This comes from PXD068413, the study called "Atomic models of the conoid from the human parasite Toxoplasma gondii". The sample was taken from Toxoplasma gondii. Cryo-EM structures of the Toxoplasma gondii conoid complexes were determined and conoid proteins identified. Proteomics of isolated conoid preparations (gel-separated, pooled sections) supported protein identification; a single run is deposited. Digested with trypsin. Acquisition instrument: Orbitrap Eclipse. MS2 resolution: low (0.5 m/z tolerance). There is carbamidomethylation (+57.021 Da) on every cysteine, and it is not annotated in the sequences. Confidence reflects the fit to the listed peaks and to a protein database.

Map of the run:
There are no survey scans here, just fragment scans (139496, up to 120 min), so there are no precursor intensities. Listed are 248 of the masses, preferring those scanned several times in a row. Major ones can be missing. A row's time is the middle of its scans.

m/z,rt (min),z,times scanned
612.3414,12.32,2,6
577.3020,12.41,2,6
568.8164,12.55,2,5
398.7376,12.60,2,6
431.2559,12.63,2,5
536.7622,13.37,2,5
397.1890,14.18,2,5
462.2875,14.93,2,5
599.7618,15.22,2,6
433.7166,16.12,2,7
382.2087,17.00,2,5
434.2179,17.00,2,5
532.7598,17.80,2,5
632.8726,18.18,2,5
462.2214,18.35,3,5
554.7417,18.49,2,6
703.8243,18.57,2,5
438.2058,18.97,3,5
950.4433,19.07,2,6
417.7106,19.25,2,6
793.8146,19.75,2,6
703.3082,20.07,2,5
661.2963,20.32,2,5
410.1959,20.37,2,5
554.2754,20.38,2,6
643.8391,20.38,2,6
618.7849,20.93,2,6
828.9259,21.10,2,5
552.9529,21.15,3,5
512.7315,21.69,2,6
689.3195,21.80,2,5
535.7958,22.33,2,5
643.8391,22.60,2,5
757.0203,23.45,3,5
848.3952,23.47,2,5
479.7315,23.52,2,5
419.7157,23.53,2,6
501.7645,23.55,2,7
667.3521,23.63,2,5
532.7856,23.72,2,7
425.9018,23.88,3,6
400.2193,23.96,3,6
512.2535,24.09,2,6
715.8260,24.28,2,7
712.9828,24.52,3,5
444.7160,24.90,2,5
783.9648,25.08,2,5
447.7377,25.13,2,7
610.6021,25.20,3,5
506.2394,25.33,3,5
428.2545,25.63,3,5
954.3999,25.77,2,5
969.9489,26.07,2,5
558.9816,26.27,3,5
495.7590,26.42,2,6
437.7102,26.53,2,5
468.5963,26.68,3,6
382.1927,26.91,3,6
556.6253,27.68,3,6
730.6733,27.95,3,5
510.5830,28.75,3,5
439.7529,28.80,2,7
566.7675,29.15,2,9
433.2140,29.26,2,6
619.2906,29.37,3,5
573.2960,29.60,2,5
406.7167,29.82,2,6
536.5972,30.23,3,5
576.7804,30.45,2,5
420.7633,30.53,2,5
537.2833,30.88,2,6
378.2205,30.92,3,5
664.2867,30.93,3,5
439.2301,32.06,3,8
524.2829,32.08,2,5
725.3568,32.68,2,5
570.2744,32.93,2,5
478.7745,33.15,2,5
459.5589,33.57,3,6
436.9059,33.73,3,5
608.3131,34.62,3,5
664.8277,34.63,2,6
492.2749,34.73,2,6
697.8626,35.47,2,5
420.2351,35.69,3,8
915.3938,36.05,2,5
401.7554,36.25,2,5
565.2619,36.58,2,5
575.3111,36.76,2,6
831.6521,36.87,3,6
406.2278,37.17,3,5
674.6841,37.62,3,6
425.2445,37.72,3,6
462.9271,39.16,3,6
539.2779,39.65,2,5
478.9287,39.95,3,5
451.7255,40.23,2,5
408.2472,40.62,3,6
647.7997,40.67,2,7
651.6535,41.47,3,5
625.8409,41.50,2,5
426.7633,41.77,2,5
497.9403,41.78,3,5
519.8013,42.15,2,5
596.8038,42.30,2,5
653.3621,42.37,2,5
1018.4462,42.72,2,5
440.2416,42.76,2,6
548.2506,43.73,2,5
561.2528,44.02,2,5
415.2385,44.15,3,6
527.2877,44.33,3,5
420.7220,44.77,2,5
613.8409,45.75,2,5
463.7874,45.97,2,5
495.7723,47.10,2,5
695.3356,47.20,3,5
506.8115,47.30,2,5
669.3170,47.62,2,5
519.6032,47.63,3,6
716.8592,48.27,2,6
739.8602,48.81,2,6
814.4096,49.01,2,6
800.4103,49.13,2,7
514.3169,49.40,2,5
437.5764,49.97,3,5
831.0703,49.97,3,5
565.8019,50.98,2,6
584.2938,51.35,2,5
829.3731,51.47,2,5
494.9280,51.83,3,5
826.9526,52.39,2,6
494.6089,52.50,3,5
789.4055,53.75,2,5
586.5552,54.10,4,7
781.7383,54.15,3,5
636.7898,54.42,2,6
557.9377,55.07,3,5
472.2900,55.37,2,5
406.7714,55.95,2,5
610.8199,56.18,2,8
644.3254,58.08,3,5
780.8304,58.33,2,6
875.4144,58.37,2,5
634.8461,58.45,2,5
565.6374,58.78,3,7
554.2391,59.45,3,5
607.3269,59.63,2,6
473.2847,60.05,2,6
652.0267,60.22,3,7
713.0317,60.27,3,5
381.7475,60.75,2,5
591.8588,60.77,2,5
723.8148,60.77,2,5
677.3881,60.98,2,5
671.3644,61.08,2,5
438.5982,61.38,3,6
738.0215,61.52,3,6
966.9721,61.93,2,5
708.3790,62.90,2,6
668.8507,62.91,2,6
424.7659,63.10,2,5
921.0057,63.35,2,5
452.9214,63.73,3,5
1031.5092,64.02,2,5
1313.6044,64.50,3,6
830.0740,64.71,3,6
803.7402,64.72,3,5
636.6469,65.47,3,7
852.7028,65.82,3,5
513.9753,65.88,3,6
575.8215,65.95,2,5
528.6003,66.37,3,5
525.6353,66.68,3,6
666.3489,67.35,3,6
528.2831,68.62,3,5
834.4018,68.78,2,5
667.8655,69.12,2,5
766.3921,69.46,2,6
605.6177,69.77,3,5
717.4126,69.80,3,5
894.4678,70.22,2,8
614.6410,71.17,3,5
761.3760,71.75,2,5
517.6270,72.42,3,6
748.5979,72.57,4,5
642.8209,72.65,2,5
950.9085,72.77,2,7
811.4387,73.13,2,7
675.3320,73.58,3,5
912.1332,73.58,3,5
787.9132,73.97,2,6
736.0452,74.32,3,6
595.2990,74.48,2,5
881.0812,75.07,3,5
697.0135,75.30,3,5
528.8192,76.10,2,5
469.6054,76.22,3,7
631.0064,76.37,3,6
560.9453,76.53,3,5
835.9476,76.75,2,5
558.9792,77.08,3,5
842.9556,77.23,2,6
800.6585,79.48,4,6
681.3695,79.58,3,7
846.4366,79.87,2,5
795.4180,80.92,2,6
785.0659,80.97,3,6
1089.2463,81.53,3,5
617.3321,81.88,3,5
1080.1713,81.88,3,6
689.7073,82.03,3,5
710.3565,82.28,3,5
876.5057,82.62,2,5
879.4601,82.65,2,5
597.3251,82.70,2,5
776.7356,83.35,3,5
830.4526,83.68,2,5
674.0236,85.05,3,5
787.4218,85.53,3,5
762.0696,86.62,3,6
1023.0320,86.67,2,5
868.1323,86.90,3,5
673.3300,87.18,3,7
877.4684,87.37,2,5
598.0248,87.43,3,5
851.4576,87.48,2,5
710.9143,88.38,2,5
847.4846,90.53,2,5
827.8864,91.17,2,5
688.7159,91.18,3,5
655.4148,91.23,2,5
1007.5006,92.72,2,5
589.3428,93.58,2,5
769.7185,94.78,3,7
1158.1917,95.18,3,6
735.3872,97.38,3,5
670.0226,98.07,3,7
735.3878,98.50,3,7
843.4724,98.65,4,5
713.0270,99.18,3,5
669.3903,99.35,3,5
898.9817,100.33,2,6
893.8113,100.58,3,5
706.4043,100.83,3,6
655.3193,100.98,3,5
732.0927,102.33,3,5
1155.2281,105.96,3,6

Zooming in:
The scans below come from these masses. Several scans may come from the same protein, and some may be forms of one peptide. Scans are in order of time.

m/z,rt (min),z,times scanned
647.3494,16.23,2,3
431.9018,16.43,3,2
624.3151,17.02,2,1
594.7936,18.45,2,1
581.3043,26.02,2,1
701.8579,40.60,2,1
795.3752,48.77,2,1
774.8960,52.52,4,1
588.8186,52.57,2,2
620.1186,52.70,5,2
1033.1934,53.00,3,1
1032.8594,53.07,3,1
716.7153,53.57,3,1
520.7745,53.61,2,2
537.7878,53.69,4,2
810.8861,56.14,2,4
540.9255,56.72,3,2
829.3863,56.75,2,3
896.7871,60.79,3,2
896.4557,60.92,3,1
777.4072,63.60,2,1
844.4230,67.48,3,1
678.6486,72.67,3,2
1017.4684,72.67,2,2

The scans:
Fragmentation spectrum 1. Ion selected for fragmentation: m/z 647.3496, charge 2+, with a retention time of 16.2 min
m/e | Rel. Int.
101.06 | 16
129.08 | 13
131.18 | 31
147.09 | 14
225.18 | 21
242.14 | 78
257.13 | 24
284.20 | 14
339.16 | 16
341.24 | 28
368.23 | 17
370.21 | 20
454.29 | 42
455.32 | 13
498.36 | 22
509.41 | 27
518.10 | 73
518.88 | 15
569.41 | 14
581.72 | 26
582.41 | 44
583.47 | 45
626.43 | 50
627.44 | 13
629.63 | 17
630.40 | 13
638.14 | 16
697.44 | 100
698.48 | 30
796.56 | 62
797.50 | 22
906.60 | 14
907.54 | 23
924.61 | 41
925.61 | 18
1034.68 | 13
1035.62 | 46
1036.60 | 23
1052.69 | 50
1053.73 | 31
Peak assignments:
y(1)	147.09
y(2)	284.20
y(3)	341.24
y(4)	454.29
y(5)	569.41
y(6)	626.43
y(7)	697.44
y(8)	796.56
y(9)	924.61
y(10)	1052.69
b(2)	242.14
b(3)	370.21
b(4)	498.36
y(1)-H2O	129.08
y(9)-H2O	906.60
y(9)-NH3	907.54
y(10)-H2O	1034.68
y(10)-NH3	1035.62
b(2)-NH3	225.18
y(4) iso1	455.32
y(6) iso1	627.44
y(7) iso1	698.48
y(8) iso1	797.50
y(9) iso1	925.61
y(10)-NH3 iso1	1036.60
y(10) iso1	1053.73
Ranking:
* LQQQVAGDIGHK: 99%
Protein: Uncharacterized protein (TGME49_278450, S8EWC4)

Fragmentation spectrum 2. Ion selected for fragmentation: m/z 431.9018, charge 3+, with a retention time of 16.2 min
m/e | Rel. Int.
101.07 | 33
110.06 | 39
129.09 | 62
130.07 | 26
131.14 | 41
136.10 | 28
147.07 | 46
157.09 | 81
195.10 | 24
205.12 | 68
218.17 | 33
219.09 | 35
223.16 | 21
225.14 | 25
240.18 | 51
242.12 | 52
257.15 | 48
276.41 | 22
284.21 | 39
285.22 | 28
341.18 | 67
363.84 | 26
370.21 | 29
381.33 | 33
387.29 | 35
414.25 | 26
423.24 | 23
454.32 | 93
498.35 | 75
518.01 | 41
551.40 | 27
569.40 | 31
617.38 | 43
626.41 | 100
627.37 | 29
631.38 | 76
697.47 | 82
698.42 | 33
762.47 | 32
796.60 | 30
The same neutral mass as scan 1, at another charge and at about the same time. The peaks in common include scan 1's y(1), y(2), y(3), y(4), y(5), y(6), y(7) and y(8).
Peak assignments:
y(1)	147.07
y(2)	284.21
y(3)	341.18
y(4)	454.32
y(5)	569.40
y(6)	626.41
y(7)	697.47
y(8)	796.60
b(2)	242.12
b(3)	370.21
b(4)	498.35
y(1)-H2O	129.09
y(5)-H2O	551.40
b(2)-NH3	225.14
imm(H)	110.06
y(6) iso1	627.37
y(7) iso1	698.42
Ranking:
* LQQQVAGDIGHK: 99%
Protein: Uncharacterized protein (TGME49_278450, S8EWC4)

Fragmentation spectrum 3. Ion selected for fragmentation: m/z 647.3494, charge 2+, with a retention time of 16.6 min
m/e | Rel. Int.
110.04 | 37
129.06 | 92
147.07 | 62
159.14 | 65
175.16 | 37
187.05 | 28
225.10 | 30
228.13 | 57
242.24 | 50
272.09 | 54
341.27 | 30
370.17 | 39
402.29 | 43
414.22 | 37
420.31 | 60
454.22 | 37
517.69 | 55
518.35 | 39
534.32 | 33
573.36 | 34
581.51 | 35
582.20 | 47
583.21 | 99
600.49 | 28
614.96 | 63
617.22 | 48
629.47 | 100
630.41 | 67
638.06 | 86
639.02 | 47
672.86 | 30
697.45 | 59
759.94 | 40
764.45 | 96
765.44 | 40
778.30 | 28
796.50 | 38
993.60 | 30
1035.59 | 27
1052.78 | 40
The same precursor as scan 1 and at about the same time. Recurring here: that scan's b(2), b(3), y(1), y(3), y(4), y(7), y(8) and y(10).
Peak assignments:
y(1)	147.07
y(3)	341.27
y(4)	454.22
y(7)	697.45
y(8)	796.50
y(10)	1052.78
b(2)	242.24
b(3)	370.17
y(8)-H2O	778.30
y(10)-NH3	1035.59
b(2)-NH3	225.10
b(10)-NH3	993.60
parent-H2O++	638.06
imm(H)	110.04
Ranking:
* LQQQVAGDIGHK: 99%
Protein: Uncharacterized protein (TGME49_278450, S8EWC4)

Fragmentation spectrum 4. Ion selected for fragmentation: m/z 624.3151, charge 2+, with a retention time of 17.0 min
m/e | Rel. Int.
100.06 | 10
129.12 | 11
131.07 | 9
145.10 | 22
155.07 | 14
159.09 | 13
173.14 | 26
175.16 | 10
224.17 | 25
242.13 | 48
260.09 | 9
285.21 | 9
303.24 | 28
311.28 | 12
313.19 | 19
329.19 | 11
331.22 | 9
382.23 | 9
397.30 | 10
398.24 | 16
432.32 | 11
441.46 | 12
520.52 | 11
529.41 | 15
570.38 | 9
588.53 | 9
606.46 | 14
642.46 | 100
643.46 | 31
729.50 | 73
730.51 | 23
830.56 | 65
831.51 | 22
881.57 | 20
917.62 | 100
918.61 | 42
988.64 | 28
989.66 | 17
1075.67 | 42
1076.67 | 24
Peak assignments:
y(1)	175.16
y(2)	303.24
y(3)	432.32
y(5)	642.46
y(6)	729.50
y(7)	830.56
y(8)	917.62
y(9)	988.64
y(10)	1075.67
b(2)	173.14
b(3)	260.09
b(4)	331.22
b(7)	606.46
y(2)-H2O	285.21
y(10)-H2O++	529.41
b(3)-H2O	242.13
b(4)-H2O	313.19
a(2)	145.10
y(5) iso1	643.46
y(6) iso1	730.51
y(7) iso1	831.51
y(8) iso1	918.61
y(9) iso1	989.66
y(10) iso1	1076.67
Ranking:
* ATSASTSPLEQR: 99%
Protein: Uncharacterized protein (TGME49_278450, S8EWC4)

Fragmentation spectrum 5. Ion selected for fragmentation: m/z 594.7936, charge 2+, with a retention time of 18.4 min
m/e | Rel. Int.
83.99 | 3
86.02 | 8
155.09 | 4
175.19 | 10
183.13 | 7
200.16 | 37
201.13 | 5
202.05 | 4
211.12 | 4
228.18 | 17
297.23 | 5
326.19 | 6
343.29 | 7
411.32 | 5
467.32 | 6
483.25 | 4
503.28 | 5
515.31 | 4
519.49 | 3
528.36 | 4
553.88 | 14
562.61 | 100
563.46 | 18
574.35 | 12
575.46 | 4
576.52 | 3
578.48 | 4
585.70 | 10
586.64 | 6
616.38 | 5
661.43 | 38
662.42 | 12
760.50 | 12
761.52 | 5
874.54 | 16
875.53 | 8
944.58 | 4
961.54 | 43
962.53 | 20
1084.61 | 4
Peak assignments:
y(1)	175.19
y(3)	343.29
y(4)	503.28
y(5)	574.35
y(6)	661.43
y(7)	760.50
y(8)	874.54
y(9)	961.54
b(2)	228.18
b(5)	528.36
y(3)-NH3	326.19
y(9)-NH3	944.58
b(2)-NH3	211.12
b(3)-H2O	297.23
b(4)-H2O	411.32
a(2)	200.16
parent-H2O++	585.70
imm(L/I)	86.02
y(5) iso1	575.46
y(6) iso1	662.42
y(7) iso1	761.52
y(8) iso1	875.53
y(9) iso1	962.53
Ranking:
* NLSNVSACPAR: 99%
Protein: Uncharacterized protein (TGME49_278450, S8EWC4)

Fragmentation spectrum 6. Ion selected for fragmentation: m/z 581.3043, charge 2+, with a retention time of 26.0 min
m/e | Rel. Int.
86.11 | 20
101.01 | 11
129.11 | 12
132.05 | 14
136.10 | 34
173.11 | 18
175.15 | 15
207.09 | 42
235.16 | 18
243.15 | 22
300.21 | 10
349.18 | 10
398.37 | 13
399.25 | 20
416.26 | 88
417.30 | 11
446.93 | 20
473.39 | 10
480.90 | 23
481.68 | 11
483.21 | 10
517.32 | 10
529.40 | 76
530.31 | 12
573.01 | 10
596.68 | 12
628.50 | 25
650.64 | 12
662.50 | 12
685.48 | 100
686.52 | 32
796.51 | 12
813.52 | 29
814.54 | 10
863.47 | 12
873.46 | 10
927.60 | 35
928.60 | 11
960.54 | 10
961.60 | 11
Peak assignments:
y(1)	175.15
y(4)	416.26
y(5)	529.40
y(6)	628.50
y(7)	685.48
y(8)	813.52
y(9)	927.60
b(2)	235.16
b(3)	349.18
y(4)-NH3	399.25
y(8)-NH3	796.51
b(5)-NH3	517.32
a(2)	207.09
y(4)-H2O or y(8)-H2O++	398.37
imm(L/I)	86.11
imm(Y)	136.10
y(4) iso1	417.30
y(5) iso1	530.31
y(7) iso1	686.52
y(8) iso1	814.54
y(9) iso1	928.60
Ranking:
* AYNQGVLPSGR: 99%
Protein: Uncharacterized protein (TGME49_278450, S8EWC4)

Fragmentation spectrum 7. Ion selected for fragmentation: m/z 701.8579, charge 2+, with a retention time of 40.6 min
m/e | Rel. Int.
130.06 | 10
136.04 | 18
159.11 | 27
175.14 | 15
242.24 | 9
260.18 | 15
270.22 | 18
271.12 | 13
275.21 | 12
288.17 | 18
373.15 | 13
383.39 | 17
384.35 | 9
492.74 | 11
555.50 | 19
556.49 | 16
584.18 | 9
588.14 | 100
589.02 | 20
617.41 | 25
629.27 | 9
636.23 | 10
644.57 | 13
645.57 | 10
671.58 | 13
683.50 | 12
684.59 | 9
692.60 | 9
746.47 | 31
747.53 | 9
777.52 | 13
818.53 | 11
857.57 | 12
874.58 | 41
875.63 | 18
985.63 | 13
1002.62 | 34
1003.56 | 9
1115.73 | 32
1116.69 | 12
Peak assignments:
y(1)	175.14
y(6)	617.41
y(7)	746.47
y(8)	874.58
y(9)	1002.62
y(10)	1115.73
b(2)	288.17
b(2)-H2O	270.22
b(3)-H2O	383.39
a(2)	260.18
y(7) iso1	747.53
y(8) iso1	875.63
y(9) iso1	1003.56
y(10) iso1	1116.69
Ranking:
* WTLQQEGNTAVR: 99%
Protein: Ribosome recycling factor protein (TGME49_216530, S8ETD3)

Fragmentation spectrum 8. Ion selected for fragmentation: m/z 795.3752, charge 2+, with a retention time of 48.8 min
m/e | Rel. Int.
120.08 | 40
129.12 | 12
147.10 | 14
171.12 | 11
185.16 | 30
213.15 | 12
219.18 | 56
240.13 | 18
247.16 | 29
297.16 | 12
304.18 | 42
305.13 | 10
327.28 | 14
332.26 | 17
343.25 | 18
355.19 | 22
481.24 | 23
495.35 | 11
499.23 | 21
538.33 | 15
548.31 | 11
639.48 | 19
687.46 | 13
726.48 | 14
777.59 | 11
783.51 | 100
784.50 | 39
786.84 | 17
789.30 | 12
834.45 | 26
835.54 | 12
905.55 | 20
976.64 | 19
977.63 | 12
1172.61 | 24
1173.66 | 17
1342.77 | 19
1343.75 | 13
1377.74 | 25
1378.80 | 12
Peak assignments:
y(3)	343.25
y(7)	687.46
y(8)	834.45
y(9)	905.55
y(10)	976.64
y(15)	1377.74
b(2)	213.15
b(4)	327.28
b(6)	499.23
b(6)-H2O	481.24
a(2)	185.16
imm(F)	120.08
y(8) iso1	835.54
y(10) iso1	977.63
y(15) iso1	1378.80
Ranking:
* VIGGDGDAAFSAADAPR: 90%
Protein: Ribosome recycling factor protein (TGME49_216530, S8ETD3)

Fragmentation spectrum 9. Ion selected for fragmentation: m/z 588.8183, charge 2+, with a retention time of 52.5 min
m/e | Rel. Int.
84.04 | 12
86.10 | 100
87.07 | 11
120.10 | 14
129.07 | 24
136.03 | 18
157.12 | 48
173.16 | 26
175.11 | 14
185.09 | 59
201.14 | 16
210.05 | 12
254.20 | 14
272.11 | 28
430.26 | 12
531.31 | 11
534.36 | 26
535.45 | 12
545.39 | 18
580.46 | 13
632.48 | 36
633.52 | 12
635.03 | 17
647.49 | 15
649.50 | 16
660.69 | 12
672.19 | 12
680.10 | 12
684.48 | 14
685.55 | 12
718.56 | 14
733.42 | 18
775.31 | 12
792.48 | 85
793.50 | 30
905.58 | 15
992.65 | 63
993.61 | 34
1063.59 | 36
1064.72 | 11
Peak assignments:
y(4)	430.26
y(6)	632.48
y(7)	792.48
y(8)	905.58
y(9)	992.65
y(10)	1063.59
b(2)	185.09
b(3)	272.11
b(3)-H2O	254.20
a(2)	157.12
y(5) or b(5)	545.39
y(6) iso1	633.52
y(7) iso1	793.50
y(9) iso1	993.61
y(10) iso1	1064.72
Ranking:
* IASLCSDGILK: 99%
Protein: Uncharacterized protein (TGME49_278450, S8EWC4)

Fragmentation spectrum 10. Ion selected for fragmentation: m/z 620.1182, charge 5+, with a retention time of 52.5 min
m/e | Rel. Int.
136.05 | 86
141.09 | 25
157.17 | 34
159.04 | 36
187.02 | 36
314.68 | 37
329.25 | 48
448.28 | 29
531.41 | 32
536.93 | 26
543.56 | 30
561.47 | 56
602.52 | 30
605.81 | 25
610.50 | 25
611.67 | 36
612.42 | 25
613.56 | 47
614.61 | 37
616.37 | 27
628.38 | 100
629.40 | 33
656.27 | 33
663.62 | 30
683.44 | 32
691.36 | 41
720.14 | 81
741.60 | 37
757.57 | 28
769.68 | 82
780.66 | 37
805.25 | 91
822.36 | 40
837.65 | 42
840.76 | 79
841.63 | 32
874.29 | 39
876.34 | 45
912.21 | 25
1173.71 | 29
Peak assignments:
y(3)	329.25
y(5)	531.41
y(6)	628.38
y(6)++	314.68
y(7)	741.60
y(11)	1173.71
y(14)++	720.14
y(15)++	769.68
y(16)++	805.25
y(18)++	876.34
b(2)	187.02
b(16)++	780.66
y(1)-H2O	157.17
y(6)-H2O	610.50
a(2)	159.04
y(17)++ or y(8)	840.76
imm(Y)	136.05
y(6) iso1	629.40
Ranking:
* GEYQESRPLGASAAAAVGAHPVHVLPSDGPR: 90%
Protein: Uncharacterized protein (TGME49_278450, S8EWC4)

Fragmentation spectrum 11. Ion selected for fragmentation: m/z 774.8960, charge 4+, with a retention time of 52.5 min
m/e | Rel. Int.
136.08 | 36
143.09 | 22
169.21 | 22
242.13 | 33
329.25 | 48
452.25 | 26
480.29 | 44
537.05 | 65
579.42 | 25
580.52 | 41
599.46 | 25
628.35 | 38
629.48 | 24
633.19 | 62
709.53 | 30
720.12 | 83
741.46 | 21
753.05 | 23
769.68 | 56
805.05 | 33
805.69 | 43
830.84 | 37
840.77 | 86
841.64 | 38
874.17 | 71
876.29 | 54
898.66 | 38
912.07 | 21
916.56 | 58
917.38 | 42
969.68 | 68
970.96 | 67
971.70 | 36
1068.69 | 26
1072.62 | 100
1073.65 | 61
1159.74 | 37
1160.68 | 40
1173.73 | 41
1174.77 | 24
Same neutral mass as scan 10, at another charge and at about the same time. Shared peaks include scan 10's y(3), y(6), y(7), y(11), y(14)++, y(15)++, y(16)++ and y(18)++.
Peak assignments:
y(3)	329.25
y(6)	628.35
y(7)	741.46
y(11)	1173.73
y(14)++	720.12
y(15)++	769.68
y(16)++	805.05
y(16)+++	537.05
y(17)++	840.77
y(18)++	876.29
y(26)+++	830.84
y(27)+++	874.17
y(28)+++	916.56
y(29)+++	970.96
b(14)++	709.53
b(2)-H2O	169.21
a(5)	579.42
imm(Y)	136.08
y(11) iso1	1174.77
Ranking:
* GEYQESRPLGASAAAAVGAHPVHVLPSDGPR: 90%
Protein: Uncharacterized protein (TGME49_278450, S8EWC4)

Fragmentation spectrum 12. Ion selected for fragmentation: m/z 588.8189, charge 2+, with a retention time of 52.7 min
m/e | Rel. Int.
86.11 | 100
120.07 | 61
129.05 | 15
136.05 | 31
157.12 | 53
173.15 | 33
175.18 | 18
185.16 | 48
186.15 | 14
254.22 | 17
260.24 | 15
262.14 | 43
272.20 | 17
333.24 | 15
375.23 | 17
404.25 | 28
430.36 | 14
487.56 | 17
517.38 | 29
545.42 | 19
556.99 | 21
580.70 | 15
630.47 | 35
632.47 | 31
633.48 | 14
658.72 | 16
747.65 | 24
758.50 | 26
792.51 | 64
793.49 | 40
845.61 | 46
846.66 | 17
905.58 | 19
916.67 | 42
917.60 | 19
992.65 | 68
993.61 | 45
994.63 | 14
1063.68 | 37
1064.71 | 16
Same precursor as scan 9 and at about the same time. Recurring here: that scan's b(2), b(3), y(4), y(6), y(7), y(8), y(9) and y(10).
Peak assignments:
y(2)	260.24
y(4)	430.36
y(6)	632.47
y(7)	792.51
y(8)	905.58
y(9)	992.65
y(10)	1063.68
b(2)	185.16
b(3)	272.20
b(9)	917.60
b(3)-H2O	254.22
a(2)	157.12
a(5)	517.38
y(5) or b(5)	545.42
parent-NH3++	580.70
y(6) iso1	633.48
y(7) iso1	793.49
y(9) iso1	993.61
y(10) iso1	1064.71
Ranking:
* IASLCSDGILK: 99%
Protein: Uncharacterized protein (TGME49_278450, S8EWC4)

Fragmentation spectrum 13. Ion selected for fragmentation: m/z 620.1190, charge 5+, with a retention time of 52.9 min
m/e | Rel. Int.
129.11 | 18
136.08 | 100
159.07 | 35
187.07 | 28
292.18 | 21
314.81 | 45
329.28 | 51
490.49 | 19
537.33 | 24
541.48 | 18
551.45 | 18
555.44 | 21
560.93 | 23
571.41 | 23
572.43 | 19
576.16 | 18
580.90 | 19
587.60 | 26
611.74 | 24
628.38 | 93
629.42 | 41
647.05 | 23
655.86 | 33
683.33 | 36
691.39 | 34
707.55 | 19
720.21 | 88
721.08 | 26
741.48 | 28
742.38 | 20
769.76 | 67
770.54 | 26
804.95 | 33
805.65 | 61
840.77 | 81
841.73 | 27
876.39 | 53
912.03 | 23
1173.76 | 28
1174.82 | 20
The same neutral mass as scan 11, at another charge and at about the same time. Shared peaks include scan 11's y(7), y(11), y(14)++, y(15)++, y(16)++, y(16)+++, y(17)++ and y(18)++.
Peak assignments:
y(3)	329.28
y(6)	628.38
y(6)++	314.81
y(7)	741.48
y(11)	1173.76
y(11)++	587.60
y(12)++	655.86
y(13)++	691.39
y(14)++	720.21
y(15)++	769.76
y(16)++	804.95
y(16)+++	537.33
y(17)++	840.77
y(17)+++	560.93
y(18)++	876.39
b(2)	187.07
b(22)+++	707.55
a(2)	159.07
imm(Y)	136.08
y(6) iso1	629.42
y(11) iso1	1174.82
Ranking:
* GEYQESRPLGASAAAAVGAHPVHVLPSDGPR: 90%
Protein: Uncharacterized protein (TGME49_278450, S8EWC4)

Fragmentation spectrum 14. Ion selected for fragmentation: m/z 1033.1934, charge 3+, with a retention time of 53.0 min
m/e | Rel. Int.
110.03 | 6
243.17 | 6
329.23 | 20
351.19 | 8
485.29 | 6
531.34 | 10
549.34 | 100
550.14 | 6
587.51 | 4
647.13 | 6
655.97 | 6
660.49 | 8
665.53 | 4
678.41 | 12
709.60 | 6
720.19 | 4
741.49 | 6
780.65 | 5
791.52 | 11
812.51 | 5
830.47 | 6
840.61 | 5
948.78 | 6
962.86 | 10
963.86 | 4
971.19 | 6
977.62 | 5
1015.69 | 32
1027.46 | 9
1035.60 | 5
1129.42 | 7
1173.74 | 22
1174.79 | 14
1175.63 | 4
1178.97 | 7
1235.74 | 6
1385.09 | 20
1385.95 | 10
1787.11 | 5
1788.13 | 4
Peak assignments:
y(3)	329.23
y(5)	531.34
y(7)	741.49
y(9)	977.62
y(11)	1173.74
y(11)++	587.51
y(12)++	655.97
y(14)++	720.19
y(29)+++	971.19
b(14)++	709.60
b(16)++	780.65
b(19)	1787.11
b(20)++	962.86
b(23)++	1129.42
b(24)++	1178.97
b(28)++	1385.09
imm(H)	110.03
y(11) iso1	1174.79
b(19) iso1	1788.13
Ranking:
* GEYQESRPLGASAAAAVGAHPVHVLPSDGPR as its M+1 isotope: 85%
Protein: Uncharacterized protein (TGME49_278450, S8EWC4)

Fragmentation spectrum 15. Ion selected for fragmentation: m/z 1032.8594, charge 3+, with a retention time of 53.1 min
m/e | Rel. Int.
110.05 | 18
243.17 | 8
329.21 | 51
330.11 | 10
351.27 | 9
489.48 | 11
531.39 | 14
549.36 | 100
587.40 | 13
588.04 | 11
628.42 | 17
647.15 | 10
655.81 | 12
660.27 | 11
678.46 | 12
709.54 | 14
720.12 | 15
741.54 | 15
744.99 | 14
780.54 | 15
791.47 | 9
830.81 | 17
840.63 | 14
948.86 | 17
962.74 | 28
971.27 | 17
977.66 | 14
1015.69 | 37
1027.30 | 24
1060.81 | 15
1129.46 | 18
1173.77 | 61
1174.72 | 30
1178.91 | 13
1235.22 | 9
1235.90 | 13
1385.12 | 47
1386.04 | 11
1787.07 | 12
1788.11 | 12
Same neutral mass as scan 11, in a different charge state. The peaks in common include that scan's b(14)++, y(3), y(6), y(7), y(11), y(14)++ and y(29)+++.
Peak assignments:
y(3)	329.21
y(5)	531.39
y(6)	628.42
y(7)	741.54
y(8)	840.63
y(9)	977.66
y(9)++	489.48
y(11)	1173.77
y(11)++	587.40
y(14)++	720.12
y(29)+++	971.27
b(14)++	709.54
b(15)++	744.99
b(16)++	780.54
b(19)	1787.07
b(20)++	962.74
b(22)++	1060.81
b(23)++	1129.46
b(24)++	1178.91
b(25)++	1235.22
b(28)++	1385.12
parent-H2O+++	1027.30
imm(H)	110.05
y(11) iso1	1174.72
b(19) iso1	1788.11
Ranking:
* GEYQESRPLGASAAAAVGAHPVHVLPSDGPR: 90%
Protein: Uncharacterized protein (TGME49_278450, S8EWC4)

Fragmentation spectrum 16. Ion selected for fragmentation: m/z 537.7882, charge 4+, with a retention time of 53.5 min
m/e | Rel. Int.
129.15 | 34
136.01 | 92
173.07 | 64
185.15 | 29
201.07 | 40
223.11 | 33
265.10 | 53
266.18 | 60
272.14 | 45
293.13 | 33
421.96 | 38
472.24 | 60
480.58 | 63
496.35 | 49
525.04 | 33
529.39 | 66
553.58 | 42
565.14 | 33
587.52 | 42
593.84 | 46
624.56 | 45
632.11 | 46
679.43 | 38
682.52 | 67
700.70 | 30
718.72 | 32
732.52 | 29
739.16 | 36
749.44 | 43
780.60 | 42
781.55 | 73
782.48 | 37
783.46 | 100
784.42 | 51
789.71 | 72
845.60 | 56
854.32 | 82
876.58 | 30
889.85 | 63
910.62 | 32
Peak assignments:
y(4)	472.24
y(7)	783.46
y(11)++	632.11
y(12)++	682.52
y(13)++	739.16
y(14)++	789.71
y(15)++	854.32
y(16)++	889.85
b(2)	173.07
b(3)	272.14
y(7) iso1	784.42
Ranking:
* DGVVAETLTVDHKPTIPAER: 99%
Protein: PP2C, putative (TGME49_281580, S8GP58)

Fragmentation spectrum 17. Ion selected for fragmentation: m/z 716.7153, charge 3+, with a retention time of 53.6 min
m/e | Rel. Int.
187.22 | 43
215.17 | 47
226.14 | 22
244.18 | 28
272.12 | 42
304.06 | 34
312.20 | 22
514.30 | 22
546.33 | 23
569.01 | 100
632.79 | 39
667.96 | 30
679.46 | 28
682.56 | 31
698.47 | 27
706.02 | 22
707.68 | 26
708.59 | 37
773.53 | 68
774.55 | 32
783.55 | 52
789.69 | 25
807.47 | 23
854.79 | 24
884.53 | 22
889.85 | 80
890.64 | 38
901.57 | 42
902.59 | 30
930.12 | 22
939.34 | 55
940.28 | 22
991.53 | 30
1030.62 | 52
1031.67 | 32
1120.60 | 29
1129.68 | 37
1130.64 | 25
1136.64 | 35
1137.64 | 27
Same neutral mass as scan 16, in a different charge state and at about the same time. Recurring here: scan 16's b(3), y(7), y(12)++, y(14)++ and y(16)++.
Peak assignments:
y(2)	304.06
y(7)	783.55
y(12)++	682.56
y(14)++	789.69
y(16)++	889.85
y(17)++	939.34
b(3)	272.12
y(17)-H2O++	930.12
b(15)-H2O++	773.53
a(3)	244.18
Ranking:
* DGVVAETLTVDHKPTIPAER: 90%
Protein: PP2C, putative (TGME49_281580, S8GP58)

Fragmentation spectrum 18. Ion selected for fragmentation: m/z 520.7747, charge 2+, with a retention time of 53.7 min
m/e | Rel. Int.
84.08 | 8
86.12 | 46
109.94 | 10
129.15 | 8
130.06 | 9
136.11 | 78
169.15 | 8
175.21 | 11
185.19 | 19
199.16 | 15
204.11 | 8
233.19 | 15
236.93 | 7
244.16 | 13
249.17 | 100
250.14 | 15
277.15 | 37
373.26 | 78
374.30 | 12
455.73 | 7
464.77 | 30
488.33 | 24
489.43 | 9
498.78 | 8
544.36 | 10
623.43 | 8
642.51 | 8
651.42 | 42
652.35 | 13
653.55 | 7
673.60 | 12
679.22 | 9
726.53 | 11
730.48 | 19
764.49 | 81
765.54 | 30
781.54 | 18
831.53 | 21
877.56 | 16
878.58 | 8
Peak assignments:
y(1)	175.21
y(3)	373.26
y(4)	488.33
y(5)	651.42
y(6)	764.49
y(7)	877.56
b(2)	277.15
a(2)	249.17
imm(L/I)	86.12
y(3) iso1	374.30
y(4) iso1	489.43
y(5) iso1	652.35
y(7) iso1	878.58
Ranking:
* YLLYDPTR: 99%
Protein: Uncharacterized protein (TGME49_278450, S8EWC4)

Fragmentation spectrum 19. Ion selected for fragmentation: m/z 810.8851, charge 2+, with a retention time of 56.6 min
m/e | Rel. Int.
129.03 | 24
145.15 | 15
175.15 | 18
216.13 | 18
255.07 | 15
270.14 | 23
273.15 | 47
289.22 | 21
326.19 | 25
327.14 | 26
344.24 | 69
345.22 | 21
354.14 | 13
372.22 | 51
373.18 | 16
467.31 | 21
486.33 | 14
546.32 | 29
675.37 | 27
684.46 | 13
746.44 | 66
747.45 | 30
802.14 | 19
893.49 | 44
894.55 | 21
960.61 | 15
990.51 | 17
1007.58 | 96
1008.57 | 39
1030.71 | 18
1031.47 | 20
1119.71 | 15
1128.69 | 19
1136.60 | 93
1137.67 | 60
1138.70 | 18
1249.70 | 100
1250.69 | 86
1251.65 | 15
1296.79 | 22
Peak assignments:
y(1)	175.15
y(2)	289.22
y(4)	546.32
y(5)	675.37
y(6)	746.44
y(7)	893.49
y(8)	1007.58
y(9)	1136.60
y(10)	1249.70
b(2)	145.15
b(3)	216.13
b(4)	273.15
b(5)	372.22
y(8)-NH3	990.51
b(4)-H2O	255.07
b(5)-H2O	354.14
b(6)-H2O	467.31
a(5)	344.24
parent-H2O++	802.14
b(5) iso1	373.18
y(6) iso1	747.45
y(7) iso1	894.55
y(8) iso1	1008.57
y(9) iso1	1137.67
y(10) iso1	1250.69
Ranking:
* SGAGVLENFAEQENR: 99%
Protein: Uncharacterized protein (TGME49_278450, S8EWC4)

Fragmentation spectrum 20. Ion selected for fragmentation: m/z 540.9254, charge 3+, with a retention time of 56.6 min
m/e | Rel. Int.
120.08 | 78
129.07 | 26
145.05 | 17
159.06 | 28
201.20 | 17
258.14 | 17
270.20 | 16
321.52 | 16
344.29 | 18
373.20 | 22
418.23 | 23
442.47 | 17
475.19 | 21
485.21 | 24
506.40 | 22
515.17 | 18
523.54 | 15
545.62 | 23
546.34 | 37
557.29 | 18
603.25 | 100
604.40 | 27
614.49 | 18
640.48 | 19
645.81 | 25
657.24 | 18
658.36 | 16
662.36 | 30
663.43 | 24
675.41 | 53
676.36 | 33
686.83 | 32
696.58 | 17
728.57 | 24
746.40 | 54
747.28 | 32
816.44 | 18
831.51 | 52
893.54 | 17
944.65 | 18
Same neutral mass as scan 19, in a different charge state and at about the same time. Shared peaks include scan 19's b(2), y(4), y(5), y(6) and y(7).
Peak assignments:
y(3)	418.23
y(4)	546.34
y(5)	675.41
y(6)	746.40
y(7)	893.54
b(2)	145.05
b(6)	485.21
b(7)	614.49
a(5)	344.29
imm(F)	120.08
y(6) iso1	747.28
Ranking:
* SGAGVLENFAEQENR: 99%
Protein: Uncharacterized protein (TGME49_278450, S8EWC4)

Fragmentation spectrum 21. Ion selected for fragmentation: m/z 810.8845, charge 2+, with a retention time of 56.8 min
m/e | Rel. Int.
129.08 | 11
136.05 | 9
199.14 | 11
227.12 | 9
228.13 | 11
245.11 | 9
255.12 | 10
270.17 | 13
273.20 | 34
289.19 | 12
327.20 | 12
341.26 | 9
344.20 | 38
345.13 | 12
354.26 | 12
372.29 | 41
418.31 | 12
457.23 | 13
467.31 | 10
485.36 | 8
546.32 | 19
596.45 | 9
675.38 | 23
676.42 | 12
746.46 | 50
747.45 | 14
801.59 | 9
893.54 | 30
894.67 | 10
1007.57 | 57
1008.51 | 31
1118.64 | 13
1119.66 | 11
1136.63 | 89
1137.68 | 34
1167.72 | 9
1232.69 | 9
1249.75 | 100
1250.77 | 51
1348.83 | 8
Same neutral mass as scan 20, in a different charge state and at about the same time. Recurring here: scan 20's b(6), y(3), y(4), y(5), y(6) and y(7).
Peak assignments:
y(2)	289.19
y(3)	418.31
y(4)	546.32
y(5)	675.38
y(6)	746.46
y(7)	893.54
y(8)	1007.57
y(9)	1136.63
y(10)	1249.75
y(11)	1348.83
b(4)	273.20
b(5)	372.29
b(6)	485.36
y(9)-H2O	1118.64
y(10)-NH3	1232.69
b(3)-NH3	199.14
b(4)-H2O	255.12
b(5)-H2O	354.26
b(6)-H2O	467.31
b(7)-H2O	596.45
a(5)	344.20
y(5) iso1	676.42
y(6) iso1	747.45
y(7) iso1	894.67
y(8) iso1	1008.51
y(9)-H2O iso1	1119.66
y(9) iso1	1137.68
y(10) iso1	1250.77
Ranking:
* SGAGVLENFAEQENR: 99%
Protein: Uncharacterized protein (TGME49_278450, S8EWC4)

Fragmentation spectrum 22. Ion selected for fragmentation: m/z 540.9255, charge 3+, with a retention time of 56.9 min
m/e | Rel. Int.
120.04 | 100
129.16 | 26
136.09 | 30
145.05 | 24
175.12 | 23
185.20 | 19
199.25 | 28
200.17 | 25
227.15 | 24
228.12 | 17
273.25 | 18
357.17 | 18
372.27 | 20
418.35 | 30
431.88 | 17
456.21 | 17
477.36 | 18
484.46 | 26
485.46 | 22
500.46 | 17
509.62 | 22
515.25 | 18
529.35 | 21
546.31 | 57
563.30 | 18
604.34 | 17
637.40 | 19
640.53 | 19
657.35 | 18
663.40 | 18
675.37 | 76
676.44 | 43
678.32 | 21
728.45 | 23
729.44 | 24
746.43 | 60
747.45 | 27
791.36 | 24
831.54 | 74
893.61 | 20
The same neutral mass as scan 21, in a different charge state and at about the same time. Shared peaks include scan 21's b(4), b(5), y(3), y(4), y(5), y(6) and y(7).
Peak assignments:
y(1)	175.12
y(3)	418.35
y(4)	546.31
y(5)	675.37
y(6)	746.43
y(7)	893.61
b(2)	145.05
b(4)	273.25
b(5)	372.27
b(8)	728.45
y(5)-H2O	657.35
y(6)-NH3	729.44
y(4)-NH3 or b(11)-H2O++	529.35
imm(F)	120.04
y(5) iso1	676.44
y(6) iso1	747.45
Ranking:
* SGAGVLENFAEQENR: 99%
Protein: Uncharacterized protein (TGME49_278450, S8EWC4)

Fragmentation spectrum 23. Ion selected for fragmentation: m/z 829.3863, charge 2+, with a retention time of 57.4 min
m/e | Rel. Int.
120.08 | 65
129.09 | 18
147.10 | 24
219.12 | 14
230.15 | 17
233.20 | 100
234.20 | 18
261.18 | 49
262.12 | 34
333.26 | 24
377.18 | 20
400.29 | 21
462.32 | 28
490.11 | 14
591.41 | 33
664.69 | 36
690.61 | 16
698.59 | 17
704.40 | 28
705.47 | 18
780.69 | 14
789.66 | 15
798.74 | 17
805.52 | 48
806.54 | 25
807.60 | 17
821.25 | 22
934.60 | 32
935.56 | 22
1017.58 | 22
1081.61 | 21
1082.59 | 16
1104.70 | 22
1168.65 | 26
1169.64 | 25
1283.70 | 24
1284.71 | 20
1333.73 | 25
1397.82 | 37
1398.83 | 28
Peak assignments:
y(1)	147.10
y(3)	333.26
y(4)	462.32
y(5)	591.41
y(6)	704.40
y(7)	805.52
y(8)	934.60
y(9)	1081.61
y(10)	1168.65
y(11)	1283.70
y(12)	1397.82
b(2)	261.18
y(12)-H2O++	690.61
a(2)	233.20
parent-NH3++	821.25
imm(F)	120.08
y(7) iso1	806.54
y(8) iso1	935.56
y(9) iso1	1082.59
y(11) iso1	1284.71
y(12) iso1	1398.83
Ranking:
* LFNDSM(+15.99)ETLEESVK: 99%
Protein: Uncharacterized protein (TGME49_278450, S8EWC4)

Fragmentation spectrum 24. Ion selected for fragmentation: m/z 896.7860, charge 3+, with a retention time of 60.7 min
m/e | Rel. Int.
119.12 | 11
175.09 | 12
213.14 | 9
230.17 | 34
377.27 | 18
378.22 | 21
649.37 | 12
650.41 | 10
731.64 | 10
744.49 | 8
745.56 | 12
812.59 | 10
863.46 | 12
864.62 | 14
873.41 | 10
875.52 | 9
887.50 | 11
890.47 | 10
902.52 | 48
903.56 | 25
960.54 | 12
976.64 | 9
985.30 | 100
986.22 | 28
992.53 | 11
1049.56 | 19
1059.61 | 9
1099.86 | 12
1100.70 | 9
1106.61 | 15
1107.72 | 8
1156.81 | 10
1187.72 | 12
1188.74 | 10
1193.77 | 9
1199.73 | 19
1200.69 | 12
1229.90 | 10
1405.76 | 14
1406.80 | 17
Peak assignments:
y(1)	175.09
y(7)	863.46
y(8)	992.53
y(17)++	985.30
y(18)++	1049.56
y(20)++	1156.81
b(2)	230.17
b(3)	377.27
b(21)++	1193.77
y(17)-H2O++	976.64
b(2)-NH3	213.14
b(10)-NH3	1106.61
b(10)-NH3 iso1	1107.72
Ranking:
* TQFLTKPPLPDSLEQ(+0.98)ESQDETKR: 75%
* TQFLTKPPLPDSLEQESQ(+0.98)DETKR: 15%
Protein: Uncharacterized protein (TGME49_278450, S8EWC4)

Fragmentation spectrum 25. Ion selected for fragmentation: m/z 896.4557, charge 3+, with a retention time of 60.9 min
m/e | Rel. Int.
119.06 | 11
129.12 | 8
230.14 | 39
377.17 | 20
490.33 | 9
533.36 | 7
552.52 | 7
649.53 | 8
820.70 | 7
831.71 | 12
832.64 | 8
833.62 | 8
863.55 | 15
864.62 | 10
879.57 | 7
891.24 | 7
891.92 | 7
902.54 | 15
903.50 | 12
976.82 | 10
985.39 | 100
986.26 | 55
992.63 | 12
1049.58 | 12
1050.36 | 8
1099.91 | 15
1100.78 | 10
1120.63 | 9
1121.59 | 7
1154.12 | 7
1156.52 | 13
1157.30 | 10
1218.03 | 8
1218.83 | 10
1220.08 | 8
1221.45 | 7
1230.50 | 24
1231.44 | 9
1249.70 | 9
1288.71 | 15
Peak assignments:
y(4)	533.36
y(7)	863.55
y(8)	992.63
y(9)	1120.63
y(10)	1249.70
y(14)++	831.71
y(17)++	985.39
y(19)++	1099.91
y(20)++	1156.52
b(2)	230.14
b(3)	377.17
b(4)	490.33
y(7) iso1	864.62
y(9) iso1	1121.59
Ranking:
* TQFLTKPPLPDSLEQESQDETKR: 90%
Protein: Uncharacterized protein (TGME49_278450, S8EWC4)

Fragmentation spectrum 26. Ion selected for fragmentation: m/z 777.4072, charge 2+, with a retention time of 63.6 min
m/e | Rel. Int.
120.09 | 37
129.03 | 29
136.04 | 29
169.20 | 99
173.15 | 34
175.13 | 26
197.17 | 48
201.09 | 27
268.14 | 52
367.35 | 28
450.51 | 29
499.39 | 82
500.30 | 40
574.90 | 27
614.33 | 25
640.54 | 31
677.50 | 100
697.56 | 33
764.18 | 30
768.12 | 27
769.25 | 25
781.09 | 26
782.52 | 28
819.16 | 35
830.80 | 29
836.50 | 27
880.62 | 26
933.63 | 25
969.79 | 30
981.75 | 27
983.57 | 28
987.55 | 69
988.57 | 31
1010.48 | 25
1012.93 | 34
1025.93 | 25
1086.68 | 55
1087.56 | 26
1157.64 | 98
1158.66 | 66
Peak assignments:
y(5)	499.39
y(6)	614.33
y(9)	987.55
y(10)	1086.68
y(11)	1157.64
y(13)++	677.50
b(2)	201.09
y(1)-H2O	129.03
b(5)-H2O	450.51
a(2)	173.15
y(9) iso1	988.57
y(10) iso1	1087.56
y(11) iso1	1158.66
Ranking:
* SLPVAVEEDDPIAAK: 90%
Protein: PP2C, putative (TGME49_281580, S8GP58)

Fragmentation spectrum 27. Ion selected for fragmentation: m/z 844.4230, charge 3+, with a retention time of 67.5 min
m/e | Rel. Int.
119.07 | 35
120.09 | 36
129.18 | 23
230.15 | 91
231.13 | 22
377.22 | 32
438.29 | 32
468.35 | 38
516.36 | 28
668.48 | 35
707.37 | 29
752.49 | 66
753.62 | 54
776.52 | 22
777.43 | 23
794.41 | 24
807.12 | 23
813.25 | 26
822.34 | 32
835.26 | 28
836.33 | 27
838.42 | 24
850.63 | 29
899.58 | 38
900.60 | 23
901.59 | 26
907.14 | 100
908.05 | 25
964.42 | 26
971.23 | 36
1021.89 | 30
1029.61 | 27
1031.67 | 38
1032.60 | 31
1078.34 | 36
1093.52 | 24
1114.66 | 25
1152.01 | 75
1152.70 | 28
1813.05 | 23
Compared with scan 25, the neutral mass is about 156.10 Da lighter. Recurring here: that scan's b(2). Moved by the same mass, divided by the ion's charge: that scan's y(7) to 707.37 (y(6) here), y(9) to 964.42 (y(8) here), y(10) to 1093.52 (y(9) here), y(17)++ to 907.14 (y(16)++ here), y(19)++ to 1021.89 (y(18)++ here).
Peak assignments:
y(6)	707.37
y(8)	964.42
y(9)	1093.52
y(16)	1813.05
y(16)++	907.14
y(17)++	971.23
y(18)++	1021.89
y(20)++	1152.01
b(2)	230.15
y(1)-H2O	129.18
y(3) or b(3)	377.22
y(19)++ or b(19)++	1078.34
parent-H2O+++	838.42
imm(F)	120.09
Ranking:
* TQFLTKPPLPDSLEQESQDETK: 99%
Protein: Uncharacterized protein (TGME49_278450, S8EWC4)

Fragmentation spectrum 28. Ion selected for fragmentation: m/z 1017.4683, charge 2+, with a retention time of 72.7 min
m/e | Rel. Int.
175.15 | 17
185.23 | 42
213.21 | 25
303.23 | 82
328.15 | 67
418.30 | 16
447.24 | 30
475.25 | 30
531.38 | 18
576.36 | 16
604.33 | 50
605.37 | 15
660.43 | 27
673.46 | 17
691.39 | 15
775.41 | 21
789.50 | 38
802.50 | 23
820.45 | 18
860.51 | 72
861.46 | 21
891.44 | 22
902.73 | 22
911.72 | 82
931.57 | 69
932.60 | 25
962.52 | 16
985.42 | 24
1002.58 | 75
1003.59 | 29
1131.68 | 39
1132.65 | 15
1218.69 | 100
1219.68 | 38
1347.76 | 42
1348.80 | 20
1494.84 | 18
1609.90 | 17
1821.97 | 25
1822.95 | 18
Peak assignments:
y(1)	175.15
y(2)	303.23
y(3)	418.30
y(4)	531.38
y(5)	660.43
y(6)	789.50
y(7)	860.51
y(8)	931.57
y(9)	1002.58
y(10)	1131.68
y(11)	1218.69
y(12)	1347.76
y(13)	1494.84
y(14)	1609.90
y(16)	1821.97
y(16)++	911.72
b(2)	213.21
y(16)-H2O++	902.73
a(2)	185.23
y(7) iso1	861.46
y(8) iso1	932.60
y(9) iso1	1003.59
y(10) iso1	1132.65
y(11) iso1	1219.68
y(12) iso1	1348.80
y(16) iso1	1822.95
Ranking:
* VIPDDFESEAAAEELDQR: 99%
Protein: Uncharacterized protein (TGME49_278450, S8EWC4)

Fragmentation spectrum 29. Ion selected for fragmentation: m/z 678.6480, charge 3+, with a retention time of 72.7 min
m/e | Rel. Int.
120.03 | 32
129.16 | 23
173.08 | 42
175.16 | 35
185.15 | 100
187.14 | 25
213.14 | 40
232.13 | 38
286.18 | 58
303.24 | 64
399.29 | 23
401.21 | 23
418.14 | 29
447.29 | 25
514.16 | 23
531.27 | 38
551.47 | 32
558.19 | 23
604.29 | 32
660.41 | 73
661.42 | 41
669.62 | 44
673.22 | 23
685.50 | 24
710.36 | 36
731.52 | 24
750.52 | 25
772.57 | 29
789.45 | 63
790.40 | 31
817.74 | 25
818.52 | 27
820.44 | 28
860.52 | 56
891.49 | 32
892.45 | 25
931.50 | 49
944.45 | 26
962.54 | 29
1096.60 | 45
The same neutral mass as scan 28, at another charge and at about the same time. The peaks in common include scan 28's y(1), y(2), y(3), y(4), y(5), y(6), y(7) and y(8).
Peak assignments:
y(1)	175.16
y(2)	303.24
y(3)	418.14
y(4)	531.27
y(5)	660.41
y(6)	789.45
y(7)	860.52
y(8)	931.50
b(2)	213.14
y(2)-NH3	286.18
y(3)-NH3	401.21
a(2)	185.15
imm(F)	120.03
y(5) iso1	661.42
y(6) iso1	790.40
Ranking:
* VIPDDFESEAAAEELDQR: 99%
Protein: Uncharacterized protein (TGME49_278450, S8EWC4)

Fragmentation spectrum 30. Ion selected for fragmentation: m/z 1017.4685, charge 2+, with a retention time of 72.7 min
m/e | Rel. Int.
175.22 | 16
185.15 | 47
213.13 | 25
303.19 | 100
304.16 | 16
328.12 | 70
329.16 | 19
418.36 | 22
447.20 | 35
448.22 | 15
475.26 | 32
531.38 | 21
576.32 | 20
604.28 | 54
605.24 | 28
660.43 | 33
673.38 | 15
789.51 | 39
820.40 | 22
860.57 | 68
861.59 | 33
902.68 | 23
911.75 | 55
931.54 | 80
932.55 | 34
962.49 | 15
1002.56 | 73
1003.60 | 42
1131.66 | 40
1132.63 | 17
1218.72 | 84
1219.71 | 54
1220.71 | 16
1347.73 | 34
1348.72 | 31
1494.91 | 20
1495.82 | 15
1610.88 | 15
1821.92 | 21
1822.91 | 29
Same neutral mass as scan 29, in a different charge state and at about the same time. The peaks in common include scan 29's y(1), y(2), y(3), y(4), y(5), y(6), y(7) and y(8).
Peak assignments:
y(1)	175.22
y(2)	303.19
y(3)	418.36
y(4)	531.38
y(5)	660.43
y(6)	789.51
y(7)	860.57
y(8)	931.54
y(9)	1002.56
y(10)	1131.66
y(11)	1218.72
y(12)	1347.73
y(13)	1494.91
y(16)	1821.92
y(16)++	911.75
b(2)	213.13
y(16)-H2O++	902.68
a(2)	185.15
y(7) iso1	861.59
y(8) iso1	932.55
y(9) iso1	1003.60
y(10) iso1	1132.63
y(11) iso1	1219.71
y(12) iso1	1348.72
y(13) iso1	1495.82
y(16) iso1	1822.91
Ranking:
* VIPDDFESEAAAEELDQR: 99%
Protein: Uncharacterized protein (TGME49_278450, S8EWC4)

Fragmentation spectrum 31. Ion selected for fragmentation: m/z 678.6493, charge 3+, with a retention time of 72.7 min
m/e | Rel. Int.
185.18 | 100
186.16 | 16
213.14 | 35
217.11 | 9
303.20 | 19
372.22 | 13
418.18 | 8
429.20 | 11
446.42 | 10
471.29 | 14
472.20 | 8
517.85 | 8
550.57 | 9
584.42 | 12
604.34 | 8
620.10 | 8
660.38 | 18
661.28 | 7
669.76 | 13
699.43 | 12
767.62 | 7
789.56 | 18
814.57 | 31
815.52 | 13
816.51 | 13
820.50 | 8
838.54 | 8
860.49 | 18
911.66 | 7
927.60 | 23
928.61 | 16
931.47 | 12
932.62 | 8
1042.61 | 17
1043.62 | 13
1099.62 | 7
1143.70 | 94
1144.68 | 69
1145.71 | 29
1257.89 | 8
The same neutral mass as scan 30, at another charge and at about the same time. Recurring here: that scan's b(2), y(2), y(3), y(5), y(6), y(7), y(8) and y(16)++.
Peak assignments:
y(2)	303.20
y(3)	418.18
y(5)	660.38
y(6)	789.56
y(7)	860.49
y(8)	931.47
y(16)++	911.66
b(2)	213.14
b(7)	816.51
a(2)	185.18
y(5) iso1	661.28
y(8) iso1	932.62
Ranking:
* VIPDDFESEAAAEELDQR: 90%
Protein: Uncharacterized protein (TGME49_278450, S8EWC4)

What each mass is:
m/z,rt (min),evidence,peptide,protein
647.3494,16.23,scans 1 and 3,LQQQVAGDIGHK,Uncharacterized protein (S8EWC4)
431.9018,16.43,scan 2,LQQQVAGDIGHK,Uncharacterized protein (S8EWC4)
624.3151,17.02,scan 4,ATSASTSPLEQR,Uncharacterized protein (S8EWC4)
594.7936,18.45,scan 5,NLSNVSACPAR,Uncharacterized protein (S8EWC4)
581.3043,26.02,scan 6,AYNQGVLPSGR,Uncharacterized protein (S8EWC4)
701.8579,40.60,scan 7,WTLQQEGNTAVR,Ribosome recycling factor protein (S8ETD3)
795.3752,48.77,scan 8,VIGGDGDAAFSAADAPR,Ribosome recycling factor protein (S8ETD3)
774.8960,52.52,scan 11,GEYQESRPLGASAAAAVGAHPVHVLPSDGPR,Uncharacterized protein (S8EWC4)
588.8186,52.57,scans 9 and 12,IASLCSDGILK,Uncharacterized protein (S8EWC4)
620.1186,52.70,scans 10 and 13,GEYQESRPLGASAAAAVGAHPVHVLPSDGPR,Uncharacterized protein (S8EWC4)
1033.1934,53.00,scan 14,GEYQESRPLGASAAAAVGAHPVHVLPSDGPR as its M+1 isotope,Uncharacterized protein (S8EWC4)
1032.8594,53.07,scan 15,GEYQESRPLGASAAAAVGAHPVHVLPSDGPR,Uncharacterized protein (S8EWC4)
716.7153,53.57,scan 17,DGVVAETLTVDHKPTIPAER,"PP2C, putative (S8GP58)"
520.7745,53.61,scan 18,YLLYDPTR,Uncharacterized protein (S8EWC4)
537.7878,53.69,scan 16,DGVVAETLTVDHKPTIPAER,"PP2C, putative (S8GP58)"
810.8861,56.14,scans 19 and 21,SGAGVLENFAEQENR,Uncharacterized protein (S8EWC4)
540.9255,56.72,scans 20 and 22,SGAGVLENFAEQENR,Uncharacterized protein (S8EWC4)
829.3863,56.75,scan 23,LFNDSM(+15.99)ETLEESVK,Uncharacterized protein (S8EWC4)
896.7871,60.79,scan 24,TQFLTKPPLPDSLEQ(+0.98)ESQDETKR (uncertain),Uncharacterized protein (S8EWC4)
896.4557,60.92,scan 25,TQFLTKPPLPDSLEQESQDETKR,Uncharacterized protein (S8EWC4)
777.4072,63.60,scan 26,SLPVAVEEDDPIAAK,"PP2C, putative (S8GP58)"
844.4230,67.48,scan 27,TQFLTKPPLPDSLEQESQDETK,Uncharacterized protein (S8EWC4)
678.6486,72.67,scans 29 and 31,VIPDDFESEAAAEELDQR,Uncharacterized protein (S8EWC4)
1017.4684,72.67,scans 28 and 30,VIPDDFESEAAAEELDQR,Uncharacterized protein (S8EWC4)

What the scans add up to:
- Scans 1, 2, 3, 4, 5, 6, 9, 10, 11, 12, 13, 14, 15, 18, 19, 20, 21, 22, 23, 24, 25, 27, 28, 29, 30 and 31: 12 peptides of Uncharacterized protein (TGME49_278450, S8EWC4). These scans cover residues 55-77, 83-94, 190-201, 211-224, 248-255, 269-308, 310-320, 337-367 and 374-388 of its 465 residues.
- Scans 7 and 8: 2 peptides of Ribosome recycling factor protein (TGME49_216530, S8ETD3). These scans cover residues 236-252 and 384-395 of its 482 residues.
- Scans 16, 17 and 26: 2 peptides of PP2C, putative (TGME49_281580, S8GP58). These scans cover residues 263-277 and 523-542 of its 673 residues.